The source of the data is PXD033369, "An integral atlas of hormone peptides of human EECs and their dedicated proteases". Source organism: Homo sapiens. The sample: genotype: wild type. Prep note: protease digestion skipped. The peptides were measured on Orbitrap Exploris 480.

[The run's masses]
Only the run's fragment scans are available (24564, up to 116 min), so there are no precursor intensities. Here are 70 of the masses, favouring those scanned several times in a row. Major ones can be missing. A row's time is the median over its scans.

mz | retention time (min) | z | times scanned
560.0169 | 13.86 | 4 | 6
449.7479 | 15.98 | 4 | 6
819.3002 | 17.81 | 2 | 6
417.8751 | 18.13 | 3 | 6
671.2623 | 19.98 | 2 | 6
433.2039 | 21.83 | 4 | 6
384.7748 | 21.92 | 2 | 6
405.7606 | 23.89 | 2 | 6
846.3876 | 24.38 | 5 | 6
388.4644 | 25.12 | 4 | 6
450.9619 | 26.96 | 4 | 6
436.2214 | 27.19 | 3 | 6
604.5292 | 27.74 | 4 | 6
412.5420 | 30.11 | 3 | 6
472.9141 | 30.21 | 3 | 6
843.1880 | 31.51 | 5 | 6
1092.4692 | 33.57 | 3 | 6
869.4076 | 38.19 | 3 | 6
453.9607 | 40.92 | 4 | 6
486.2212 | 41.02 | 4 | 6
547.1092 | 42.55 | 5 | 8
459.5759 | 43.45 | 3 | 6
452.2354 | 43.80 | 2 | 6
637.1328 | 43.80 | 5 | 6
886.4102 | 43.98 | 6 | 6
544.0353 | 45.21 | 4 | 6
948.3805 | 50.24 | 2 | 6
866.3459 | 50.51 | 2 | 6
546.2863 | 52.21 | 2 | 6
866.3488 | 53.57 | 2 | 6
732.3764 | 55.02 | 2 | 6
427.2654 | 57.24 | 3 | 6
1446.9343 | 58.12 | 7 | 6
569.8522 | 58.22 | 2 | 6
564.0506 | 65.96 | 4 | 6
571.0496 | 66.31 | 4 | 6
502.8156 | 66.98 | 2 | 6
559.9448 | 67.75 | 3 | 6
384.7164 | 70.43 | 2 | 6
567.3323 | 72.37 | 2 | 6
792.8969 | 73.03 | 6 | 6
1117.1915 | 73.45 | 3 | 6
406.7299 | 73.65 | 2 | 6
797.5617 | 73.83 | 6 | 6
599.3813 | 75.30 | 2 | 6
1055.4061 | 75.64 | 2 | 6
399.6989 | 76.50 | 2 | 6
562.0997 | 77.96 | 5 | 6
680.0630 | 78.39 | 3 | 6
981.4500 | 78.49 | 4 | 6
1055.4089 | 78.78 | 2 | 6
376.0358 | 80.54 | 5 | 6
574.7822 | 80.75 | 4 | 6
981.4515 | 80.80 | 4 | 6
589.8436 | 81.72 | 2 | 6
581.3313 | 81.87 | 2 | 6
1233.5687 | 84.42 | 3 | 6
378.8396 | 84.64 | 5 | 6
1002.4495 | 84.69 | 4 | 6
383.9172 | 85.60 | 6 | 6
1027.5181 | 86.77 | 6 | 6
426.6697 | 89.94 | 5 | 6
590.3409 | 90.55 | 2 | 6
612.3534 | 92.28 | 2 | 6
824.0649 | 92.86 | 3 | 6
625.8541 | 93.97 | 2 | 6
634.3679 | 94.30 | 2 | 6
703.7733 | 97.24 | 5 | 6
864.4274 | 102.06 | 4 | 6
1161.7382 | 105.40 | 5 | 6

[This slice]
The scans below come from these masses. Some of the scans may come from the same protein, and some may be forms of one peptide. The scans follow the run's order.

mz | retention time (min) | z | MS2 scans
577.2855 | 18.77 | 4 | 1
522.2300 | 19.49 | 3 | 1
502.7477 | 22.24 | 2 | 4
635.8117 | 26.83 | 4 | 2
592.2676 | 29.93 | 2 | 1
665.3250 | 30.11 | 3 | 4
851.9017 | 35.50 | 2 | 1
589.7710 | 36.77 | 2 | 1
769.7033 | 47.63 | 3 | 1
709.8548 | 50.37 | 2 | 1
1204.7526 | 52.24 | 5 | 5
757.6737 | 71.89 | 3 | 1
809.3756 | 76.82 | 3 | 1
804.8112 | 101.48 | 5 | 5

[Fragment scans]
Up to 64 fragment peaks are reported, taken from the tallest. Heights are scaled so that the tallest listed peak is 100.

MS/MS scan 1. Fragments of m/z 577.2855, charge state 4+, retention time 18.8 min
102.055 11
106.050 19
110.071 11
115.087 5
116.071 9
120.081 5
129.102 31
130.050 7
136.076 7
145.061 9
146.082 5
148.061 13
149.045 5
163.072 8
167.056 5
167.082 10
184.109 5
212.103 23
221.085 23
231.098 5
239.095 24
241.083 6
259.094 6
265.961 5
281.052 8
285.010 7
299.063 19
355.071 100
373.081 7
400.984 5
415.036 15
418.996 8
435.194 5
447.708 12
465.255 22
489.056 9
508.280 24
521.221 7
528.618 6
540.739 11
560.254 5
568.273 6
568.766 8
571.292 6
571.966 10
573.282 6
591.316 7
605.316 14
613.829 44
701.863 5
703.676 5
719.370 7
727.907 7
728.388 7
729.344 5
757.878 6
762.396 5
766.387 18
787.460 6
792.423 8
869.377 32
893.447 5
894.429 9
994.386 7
Matched peaks: 106.050: y1, 163.072: y2, 521.221: y6, 869.377: y9, 435.194: y9²⁺, 540.739: y11²⁺, 465.255: b4, 787.460: b7, 508.280: b9²⁺, 613.829: b11²⁺, 719.370: b13²⁺, 893.447: b16²⁺, 145.061: y2-H2O, 605.316: b11-NH3²⁺, 110.071: imm(H)
Sequence: RPPNPPKPMPNPNPNHPSSSGS
Estimated confidence: strong
Protein: CD99 antigen (CD99, P14209)

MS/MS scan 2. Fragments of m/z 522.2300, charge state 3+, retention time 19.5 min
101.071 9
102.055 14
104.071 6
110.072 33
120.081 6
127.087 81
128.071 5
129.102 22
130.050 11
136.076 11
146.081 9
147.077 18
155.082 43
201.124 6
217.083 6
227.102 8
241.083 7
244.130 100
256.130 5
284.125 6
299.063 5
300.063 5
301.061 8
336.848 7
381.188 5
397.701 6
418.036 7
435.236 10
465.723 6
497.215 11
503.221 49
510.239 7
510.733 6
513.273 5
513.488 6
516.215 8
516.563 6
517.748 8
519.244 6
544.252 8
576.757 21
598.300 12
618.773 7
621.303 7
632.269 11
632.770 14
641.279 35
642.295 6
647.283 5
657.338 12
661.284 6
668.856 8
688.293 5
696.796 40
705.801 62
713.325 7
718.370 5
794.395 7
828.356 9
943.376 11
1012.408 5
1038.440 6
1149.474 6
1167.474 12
Matched peaks: 147.077: y1, 244.130: y2, 381.188: y3, 544.252: y4, 657.338: y5, 794.395: y6, 397.701: y6²⁺, 519.244: y8²⁺, 576.757: y9²⁺, 641.279: y10²⁺, 705.801: y11²⁺, 503.221: y12³⁺, 155.082: b2, 284.125: b3, 130.050: y1-NH3, 227.102: y2-NH3, 510.239: y8-H2O²⁺, 510.733: y8-NH3²⁺, 632.269: y10-H2O²⁺, 632.770: y10-NH3²⁺, 696.796: y11-H2O²⁺, 127.087: a2, 256.130: a3, 101.071: imm(Q), 102.055: imm(E), 110.072: imm(H), 136.076: imm(Y)
Sequence: GPEEDQDHIYHPQ
Estimated confidence: very strong
Protein: Proline-rich acidic protein 1 (PRAP1, Q96NZ9)

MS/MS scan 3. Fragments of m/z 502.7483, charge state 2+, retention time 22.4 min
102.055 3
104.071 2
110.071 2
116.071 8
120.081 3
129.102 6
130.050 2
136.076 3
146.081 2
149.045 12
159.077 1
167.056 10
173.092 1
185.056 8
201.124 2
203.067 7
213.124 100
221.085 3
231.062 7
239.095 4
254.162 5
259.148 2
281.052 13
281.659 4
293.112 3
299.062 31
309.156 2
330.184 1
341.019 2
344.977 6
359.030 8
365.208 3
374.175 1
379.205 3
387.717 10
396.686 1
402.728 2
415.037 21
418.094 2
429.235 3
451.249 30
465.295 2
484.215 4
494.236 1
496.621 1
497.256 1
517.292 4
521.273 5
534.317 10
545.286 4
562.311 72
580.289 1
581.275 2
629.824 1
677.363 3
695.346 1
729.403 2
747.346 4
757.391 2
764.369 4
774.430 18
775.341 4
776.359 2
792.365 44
Matched peaks: 116.071: y1, 213.124: y2, 521.273: y5, 774.430: y7, 387.717: y7²⁺, 231.062: b2, 484.215: b4, 792.365: b7, 396.686: b7²⁺, 309.156: y3-H2O, 379.205: y7-NH3²⁺, 775.341: b7-NH3, 203.067: a2, 764.369: a7, 254.162: int. PR, 562.311: int. PRPPN
Sequence: DDPRPPNPP
Estimated confidence: very strong
Protein: CD99 antigen (CD99, P14209)

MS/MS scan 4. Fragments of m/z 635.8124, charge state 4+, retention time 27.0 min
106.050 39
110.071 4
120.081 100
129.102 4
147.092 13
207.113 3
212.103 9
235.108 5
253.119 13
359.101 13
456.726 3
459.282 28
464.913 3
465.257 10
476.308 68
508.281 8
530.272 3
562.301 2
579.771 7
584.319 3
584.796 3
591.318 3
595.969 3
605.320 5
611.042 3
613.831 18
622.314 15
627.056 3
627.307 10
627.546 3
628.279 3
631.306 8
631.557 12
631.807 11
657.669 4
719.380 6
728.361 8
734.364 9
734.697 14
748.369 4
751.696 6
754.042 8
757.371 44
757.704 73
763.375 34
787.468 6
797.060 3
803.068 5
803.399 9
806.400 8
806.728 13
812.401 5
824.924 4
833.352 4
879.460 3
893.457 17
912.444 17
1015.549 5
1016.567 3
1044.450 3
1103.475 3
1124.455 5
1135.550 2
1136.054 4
Relative to scan 1, this peptide measures about 234.11 Da heavier. Shared peaks include scan 1's b4, b7, b9²⁺, b11²⁺, b13²⁺, b16²⁺ and y1. Moved by the same mass: that scan's y9 to 1103.475 (y11 here).
Matched peaks: 106.050: y1, 253.119: y2, 1103.475: y11, 465.257: b4, 562.301: b5, 787.468: b7, 1015.549: b9, 508.281: b9²⁺, 613.831: b11²⁺, 719.380: b13²⁺, 824.924: b15²⁺, 893.457: b16²⁺, 595.969: b16³⁺, 734.364: b21³⁺, 763.375: b22³⁺, 812.401: b23³⁺, 235.108: y2-H2O, 605.320: b11-NH3²⁺, 1135.550: b22-H2O²⁺, 1136.054: b22-NH3²⁺, 631.306: precursor-H2O⁴⁺, 631.557: precursor-NH3⁴⁺, 212.103: int. PN, 110.071: imm(H), 120.081: imm(F), 631.807: precursor-NH3⁴⁺ isotope, 734.697: b21³⁺ isotope
Sequence: RPPNPPKPMPNPNPNHPSSSGSFS
Estimated confidence: strong
Protein: CD99 antigen (CD99, P14209)

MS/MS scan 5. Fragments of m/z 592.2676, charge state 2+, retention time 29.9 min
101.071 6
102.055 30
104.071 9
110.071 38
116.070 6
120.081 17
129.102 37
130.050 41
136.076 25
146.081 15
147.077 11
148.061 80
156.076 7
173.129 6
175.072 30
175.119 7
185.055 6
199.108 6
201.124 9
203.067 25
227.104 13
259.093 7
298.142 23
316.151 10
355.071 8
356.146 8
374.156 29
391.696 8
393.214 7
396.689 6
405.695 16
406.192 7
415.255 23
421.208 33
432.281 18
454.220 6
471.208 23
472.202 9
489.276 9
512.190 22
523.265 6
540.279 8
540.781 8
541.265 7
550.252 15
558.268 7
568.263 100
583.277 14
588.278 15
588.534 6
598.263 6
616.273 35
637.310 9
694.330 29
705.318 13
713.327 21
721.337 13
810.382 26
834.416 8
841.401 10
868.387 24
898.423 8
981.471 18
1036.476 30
Matched peaks: 148.061: y1, 374.156: y3, 471.208: y4, 568.263: y5, 705.318: y6, 868.387: y7, 981.471: y8, 203.067: b2, 316.151: b3, 616.273: b5, 713.327: b6, 810.382: b7, 405.695: b7²⁺, 454.220: b8²⁺, 1036.476: b9, 130.050: y1-H2O, 259.093: y2-H2O, 356.146: y3-H2O, 550.252: y5-H2O, 185.055: b2-H2O, 298.142: b3-H2O, 598.263: b5-H2O, 396.689: b7-H2O²⁺, 175.072: a2, 588.278: a5, 173.129: int. SL-CO, 199.108: int. PE-CO, 201.124: int. SL, 227.104: int. PE, 421.208: int. PPPE, 102.055: imm(E), 110.071: imm(H), 136.076: imm(Y)
Sequence: DSLYHPPPEE
Estimated confidence: very strong
Protein: Proline-rich acidic protein 1 (PRAP1, Q96NZ9)

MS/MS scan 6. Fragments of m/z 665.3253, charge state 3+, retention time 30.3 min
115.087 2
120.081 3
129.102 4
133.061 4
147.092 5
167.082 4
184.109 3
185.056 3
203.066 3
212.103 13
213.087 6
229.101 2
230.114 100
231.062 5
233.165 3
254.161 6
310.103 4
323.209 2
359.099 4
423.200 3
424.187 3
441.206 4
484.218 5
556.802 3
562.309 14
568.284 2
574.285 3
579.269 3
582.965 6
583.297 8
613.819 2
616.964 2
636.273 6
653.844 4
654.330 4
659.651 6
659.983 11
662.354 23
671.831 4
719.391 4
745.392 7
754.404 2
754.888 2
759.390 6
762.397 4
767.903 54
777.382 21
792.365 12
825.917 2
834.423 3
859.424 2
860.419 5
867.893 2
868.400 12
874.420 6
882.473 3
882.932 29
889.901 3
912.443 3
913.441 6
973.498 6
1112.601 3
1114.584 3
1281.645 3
Against scan 3, the neutral mass is about 989.47 Da heavier. Shared peaks include scan 3's b2, b4 and b7.
Matched peaks: 133.061: y1, 230.114: y2, 441.206: y4, 231.062: b2, 484.218: b4, 792.365: b7, 671.831: b12²⁺, 777.382: b14²⁺, 825.917: b15²⁺, 882.932: b16²⁺, 212.103: y2-H2O, 213.087: y2-NH3, 423.200: y4-H2O, 424.187: y4-NH3, 310.103: b3-H2O, 874.420: b16-NH3²⁺, 203.066: a2, 659.651: precursor-NH3³⁺, 229.101: int. PM, 254.161: int. PR, 323.209: int. PPK, 562.309: int. PRPPN, 659.983: precursor-NH3³⁺ isotope
Sequence: DDPRPPNPPKPMPNPNPN
Estimated confidence: very strong
Protein: CD99 antigen (CD99, P14209)

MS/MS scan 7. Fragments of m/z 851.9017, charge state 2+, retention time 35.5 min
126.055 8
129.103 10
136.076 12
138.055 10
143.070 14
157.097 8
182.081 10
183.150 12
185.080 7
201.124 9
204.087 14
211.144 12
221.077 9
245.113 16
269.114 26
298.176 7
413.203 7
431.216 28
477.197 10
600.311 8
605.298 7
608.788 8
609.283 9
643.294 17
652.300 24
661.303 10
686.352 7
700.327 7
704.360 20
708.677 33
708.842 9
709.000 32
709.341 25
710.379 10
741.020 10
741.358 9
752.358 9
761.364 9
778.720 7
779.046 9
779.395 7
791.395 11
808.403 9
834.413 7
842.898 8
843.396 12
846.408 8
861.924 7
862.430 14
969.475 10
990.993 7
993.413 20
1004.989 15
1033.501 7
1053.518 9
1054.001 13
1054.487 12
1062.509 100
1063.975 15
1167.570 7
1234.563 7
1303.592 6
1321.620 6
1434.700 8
Matched peaks: 182.081: y1, 269.114: y2, 477.197: b4, 605.298: b5, 704.360: b6, 791.395: b7, 862.430: b8, 1033.501: b10, 1234.563: b13, 1321.620: b14, 661.303: b14²⁺, 1434.700: b15, 761.364: b16²⁺, 652.300: y7-H2O, 686.352: b6-H2O, 608.788: b13-H2O²⁺, 609.283: b13-NH3²⁺, 1303.592: b14-H2O, 708.842: b15-H2O²⁺, 709.341: b15-NH3²⁺, 752.358: b16-H2O²⁺, 157.097: a2, 842.898: precursor-H2O²⁺, 843.396: precursor-NH3²⁺, 136.076: imm(Y)
Sequence: SPYEKVSAGNGGSSLSY
Estimated confidence: very strong
Protein: Mucin-1 (MUC1, P15941)

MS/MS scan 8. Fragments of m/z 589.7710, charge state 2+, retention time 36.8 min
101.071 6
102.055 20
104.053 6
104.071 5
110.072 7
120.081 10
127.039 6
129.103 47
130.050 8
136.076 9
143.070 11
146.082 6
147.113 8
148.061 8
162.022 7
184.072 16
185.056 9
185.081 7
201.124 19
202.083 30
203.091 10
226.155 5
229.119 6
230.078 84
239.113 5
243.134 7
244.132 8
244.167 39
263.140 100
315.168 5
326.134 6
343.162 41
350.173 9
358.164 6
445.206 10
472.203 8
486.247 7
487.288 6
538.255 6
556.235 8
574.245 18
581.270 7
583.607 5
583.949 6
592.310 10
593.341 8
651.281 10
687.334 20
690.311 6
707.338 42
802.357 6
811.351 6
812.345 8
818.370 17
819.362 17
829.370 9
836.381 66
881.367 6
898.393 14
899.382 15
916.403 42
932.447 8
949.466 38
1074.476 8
Matched peaks: 263.140: y2, 350.173: y3, 592.310: y5, 707.338: y6, 836.381: y7, 949.466: y8, 230.078: b2, 343.162: b3, 472.203: b4, 358.164: b6²⁺, 829.370: b7, 916.403: b8, 690.311: y6-NH3, 818.370: y7-H2O, 932.447: y8-NH3, 326.134: b3-NH3, 812.345: b7-NH3, 898.393: b8-H2O, 899.382: b8-NH3, 202.083: a2, 315.168: a3, 201.124: int. DL-CO, 229.119: int. DL, 243.134: int. LE, 244.132: int. DK, 445.206: int. DKNS, 102.055: imm(E), 120.081: imm(F)
Sequence: NDLEDKNSPF
Estimated confidence: very strong
Protein: FXYD domain-containing ion transport regulator 3 (FXYD3, Q14802)

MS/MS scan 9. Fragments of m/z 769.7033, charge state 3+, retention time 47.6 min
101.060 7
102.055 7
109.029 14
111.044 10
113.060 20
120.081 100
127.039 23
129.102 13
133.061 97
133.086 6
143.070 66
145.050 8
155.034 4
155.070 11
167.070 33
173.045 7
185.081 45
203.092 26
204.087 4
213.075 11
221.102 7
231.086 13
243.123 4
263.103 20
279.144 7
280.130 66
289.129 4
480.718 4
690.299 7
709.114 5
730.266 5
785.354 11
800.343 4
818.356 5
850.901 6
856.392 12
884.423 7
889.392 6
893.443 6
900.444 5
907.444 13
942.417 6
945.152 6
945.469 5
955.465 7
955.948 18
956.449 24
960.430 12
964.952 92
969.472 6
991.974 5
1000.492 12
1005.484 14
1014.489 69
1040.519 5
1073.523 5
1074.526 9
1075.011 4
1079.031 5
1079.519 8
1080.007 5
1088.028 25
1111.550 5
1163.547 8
Matched peaks: 133.061: y1, 280.130: y2, 1163.547: y10, 690.299: b6, 818.356: b7, 889.392: b8, 960.430: b9, 480.718: b9²⁺, 1073.523: b10, 850.901: b16²⁺, 907.444: b17²⁺, 964.952: b18²⁺, 1014.489: b19²⁺, 1088.028: b20²⁺, 263.103: y2-NH3, 800.343: b7-H2O, 942.417: b9-H2O, 785.354: b15-NH3²⁺, 955.948: b18-H2O²⁺, 956.449: b18-NH3²⁺, 1005.484: b19-H2O²⁺, 1079.031: b20-H2O²⁺, 1079.519: b20-NH3²⁺, 102.055: a1, 120.081: imm(F)
Sequence: ESETDKQAALAGNDRNIDVFN
Estimated confidence: very strong
Protein: Golgi membrane protein 1 (GOLM1, Q8NBJ4)

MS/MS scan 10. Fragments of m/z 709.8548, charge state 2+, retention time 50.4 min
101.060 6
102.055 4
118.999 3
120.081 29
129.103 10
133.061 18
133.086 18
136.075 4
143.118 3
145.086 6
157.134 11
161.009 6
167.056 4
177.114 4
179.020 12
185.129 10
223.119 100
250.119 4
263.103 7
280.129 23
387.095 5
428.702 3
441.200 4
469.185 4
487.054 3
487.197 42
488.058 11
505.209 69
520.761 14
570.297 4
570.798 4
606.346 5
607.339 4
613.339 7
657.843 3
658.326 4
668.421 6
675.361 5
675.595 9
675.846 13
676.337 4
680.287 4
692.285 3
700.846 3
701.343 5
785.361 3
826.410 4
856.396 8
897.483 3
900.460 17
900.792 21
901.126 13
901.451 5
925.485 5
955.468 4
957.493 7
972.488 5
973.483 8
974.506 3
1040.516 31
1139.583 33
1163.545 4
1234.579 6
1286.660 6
Compared with scan 9, the neutral mass is about 888.39 Da lighter. The peaks in common include scan 9's y1, y2 and y10. Moved by the same mass, divided by the ion's charge: that scan's b10 to 185.129 (b2 here), b18²⁺ to 520.761 (b10²⁺ here), b19²⁺ to 570.297 (b11²⁺ here).
Matched peaks: 133.061: y1, 280.129: y2, 1163.545: y10, 1234.579: y11, 185.129: b2, 925.485: b9, 1040.516: b10, 520.761: b10²⁺, 1139.583: b11, 570.297: b11²⁺, 1286.660: b12, 263.103: y2-NH3, 157.134: a2, 700.846: precursor-H2O²⁺, 701.343: precursor-NH3²⁺, 120.081: imm(F), 570.798: b11²⁺ isotope
Sequence: ALAGNDRNIDVFN
Estimated confidence: very strong
Protein: Golgi membrane protein 1 (GOLM1, Q8NBJ4)

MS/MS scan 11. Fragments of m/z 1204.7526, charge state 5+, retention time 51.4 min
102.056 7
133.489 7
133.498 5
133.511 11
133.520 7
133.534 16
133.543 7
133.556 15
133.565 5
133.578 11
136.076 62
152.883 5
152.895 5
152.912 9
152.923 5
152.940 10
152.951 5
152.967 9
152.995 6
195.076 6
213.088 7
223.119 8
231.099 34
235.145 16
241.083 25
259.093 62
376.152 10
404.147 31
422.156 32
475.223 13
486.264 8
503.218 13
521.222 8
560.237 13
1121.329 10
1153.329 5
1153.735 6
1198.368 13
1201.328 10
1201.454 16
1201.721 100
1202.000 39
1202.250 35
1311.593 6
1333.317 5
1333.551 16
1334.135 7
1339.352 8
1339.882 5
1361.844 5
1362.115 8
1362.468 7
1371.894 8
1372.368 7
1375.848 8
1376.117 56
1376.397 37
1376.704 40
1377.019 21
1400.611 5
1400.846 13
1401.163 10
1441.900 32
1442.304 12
Matched peaks: -
Sequence: unknown

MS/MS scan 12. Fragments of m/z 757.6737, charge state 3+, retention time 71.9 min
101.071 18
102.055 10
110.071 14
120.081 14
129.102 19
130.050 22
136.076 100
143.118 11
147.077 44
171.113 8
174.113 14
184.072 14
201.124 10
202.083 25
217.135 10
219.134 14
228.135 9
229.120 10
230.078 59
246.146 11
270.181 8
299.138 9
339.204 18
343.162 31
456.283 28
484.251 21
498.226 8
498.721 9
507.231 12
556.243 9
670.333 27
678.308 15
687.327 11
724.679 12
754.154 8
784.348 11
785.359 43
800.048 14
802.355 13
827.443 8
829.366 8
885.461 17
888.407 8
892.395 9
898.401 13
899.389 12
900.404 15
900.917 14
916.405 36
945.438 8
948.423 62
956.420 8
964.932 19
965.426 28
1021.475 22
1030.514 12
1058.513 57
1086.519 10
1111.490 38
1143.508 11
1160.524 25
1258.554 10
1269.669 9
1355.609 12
Compared with scan 8, this peptide measures about 1092.47 Da heavier. The peaks in common include scan 8's b2, b3, b7 and b8. Shifted by that mass: that scan's y2 to 1355.609 (y10 here).
Matched peaks: 147.077: y1, 484.251: y4, 670.333: y5, 785.359: y6, 948.423: y7, 1111.490: y8, 556.243: y8²⁺, 1258.554: y9, 1355.609: y10, 678.308: y10²⁺, 900.404: y14²⁺, 964.932: y15²⁺, 1021.475: y16²⁺, 230.078: b2, 343.162: b3, 829.366: b7, 916.405: b8, 507.231: b9²⁺, 1160.524: b10, 130.050: y1-NH3, 956.420: y15-NH3²⁺, 898.401: b8-H2O, 498.226: b9-H2O²⁺, 498.721: b9-NH3²⁺, 1143.508: b10-NH3, 202.083: a2, 888.407: a8, 201.124: int. SL, 229.120: int. DL, 299.138: int. NSP, 101.071: imm(Q), 102.055: imm(E), 110.071: imm(H), 120.081: imm(F), 136.076: imm(Y), 965.426: y15²⁺ isotope
Sequence: NDLEDKNSPFYYDWHSLQ
Estimated confidence: very strong
Protein: FXYD domain-containing ion transport regulator 3 (FXYD3, Q14802)

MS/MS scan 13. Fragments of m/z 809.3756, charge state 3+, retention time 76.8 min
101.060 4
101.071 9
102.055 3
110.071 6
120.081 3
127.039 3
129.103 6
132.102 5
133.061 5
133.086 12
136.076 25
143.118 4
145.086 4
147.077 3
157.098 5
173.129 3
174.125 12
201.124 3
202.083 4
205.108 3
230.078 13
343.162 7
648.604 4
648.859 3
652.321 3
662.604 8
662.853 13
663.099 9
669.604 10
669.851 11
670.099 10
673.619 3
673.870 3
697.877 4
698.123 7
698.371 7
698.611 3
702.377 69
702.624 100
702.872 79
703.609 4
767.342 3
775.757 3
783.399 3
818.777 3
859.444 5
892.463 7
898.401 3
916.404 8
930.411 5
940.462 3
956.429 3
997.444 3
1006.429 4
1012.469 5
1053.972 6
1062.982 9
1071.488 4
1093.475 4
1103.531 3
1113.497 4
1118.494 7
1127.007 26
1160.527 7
Against scan 12, this peptide measures about 155.11 Da heavier. Recurring here: scan 12's b2, b3, b8 and b10. Shifted by that mass: scan 12's y6 to 940.462 (y8 here), y7 to 1103.531 (y9 here).
Matched peaks: 174.125: y2, 940.462: y8, 1103.531: y9, 230.078: b2, 343.162: b3, 916.404: b8, 1160.527: b10, 1006.429: b16²⁺, 1062.982: b17²⁺, 1127.007: b18²⁺, 898.401: b8-H2O, 1053.972: b17-H2O²⁺, 1118.494: b18-NH3²⁺, 202.083: a2, 101.071: imm(Q), 102.055: imm(E), 110.071: imm(H), 120.081: imm(F), 136.076: imm(Y)
Sequence: NDLEDKNSPFYYDWHSLQVG-[Amidated]
Estimated confidence: strong
Protein: FXYD domain-containing ion transport regulator 3 (FXYD3, Q14802)

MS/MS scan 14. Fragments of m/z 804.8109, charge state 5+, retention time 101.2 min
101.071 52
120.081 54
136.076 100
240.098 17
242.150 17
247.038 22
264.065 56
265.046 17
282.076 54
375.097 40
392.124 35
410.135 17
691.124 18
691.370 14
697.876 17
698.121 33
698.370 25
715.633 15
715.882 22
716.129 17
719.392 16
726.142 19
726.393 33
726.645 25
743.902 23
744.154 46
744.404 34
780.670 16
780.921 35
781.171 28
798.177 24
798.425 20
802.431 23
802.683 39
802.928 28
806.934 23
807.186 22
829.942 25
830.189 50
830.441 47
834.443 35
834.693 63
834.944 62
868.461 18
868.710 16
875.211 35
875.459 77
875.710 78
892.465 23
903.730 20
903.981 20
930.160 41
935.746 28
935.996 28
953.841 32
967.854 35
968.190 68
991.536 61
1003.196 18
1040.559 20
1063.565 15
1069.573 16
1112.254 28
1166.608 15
Matched peaks: -
Sequence: none found

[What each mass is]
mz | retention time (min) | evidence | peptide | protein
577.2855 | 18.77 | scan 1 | RPPNPPKPMPNPNPNHPSSSGS | CD99
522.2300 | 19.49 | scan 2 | GPEEDQDHIYHPQ | PRAP1
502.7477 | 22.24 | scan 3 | DDPRPPNPP | CD99
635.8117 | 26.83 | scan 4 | RPPNPPKPMPNPNPNHPSSSGSFS | CD99
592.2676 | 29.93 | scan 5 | DSLYHPPPEE | PRAP1
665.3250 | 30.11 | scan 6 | DDPRPPNPPKPMPNPNPN | CD99
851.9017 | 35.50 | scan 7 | SPYEKVSAGNGGSSLSY | MUC1
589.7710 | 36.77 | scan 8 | NDLEDKNSPF | FXYD3
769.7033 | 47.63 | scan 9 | ESETDKQAALAGNDRNIDVFN | GOLM1
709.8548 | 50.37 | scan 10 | ALAGNDRNIDVFN | GOLM1
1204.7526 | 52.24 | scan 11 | unknown | -
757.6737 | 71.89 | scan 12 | NDLEDKNSPFYYDWHSLQ | FXYD3
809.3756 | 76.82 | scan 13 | NDLEDKNSPFYYDWHSLQVG-[Amidated] | FXYD3
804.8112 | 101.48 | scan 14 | unknown | -

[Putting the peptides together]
- Scans 1, 3, 4 and 6: 4 peptides of CD99 antigen (CD99, P14209). These scans cover residues 65-91 of its 185 residues.
- Scans 2 and 5: 2 peptides of Proline-rich acidic protein 1 (PRAP1, Q96NZ9). These scans cover residues 110-119 and 139-151 of its 151 residues.
- Scans 8, 12 and 13: 3 peptides of FXYD domain-containing ion transport regulator 3 (FXYD3, Q14802). These scans cover residues 21-40 of its 87 residues.
- Scans 9 and 10: 2 peptides of Golgi membrane protein 1 (GOLM1, Q8NBJ4). These scans cover residues 359-379 of its 401 residues.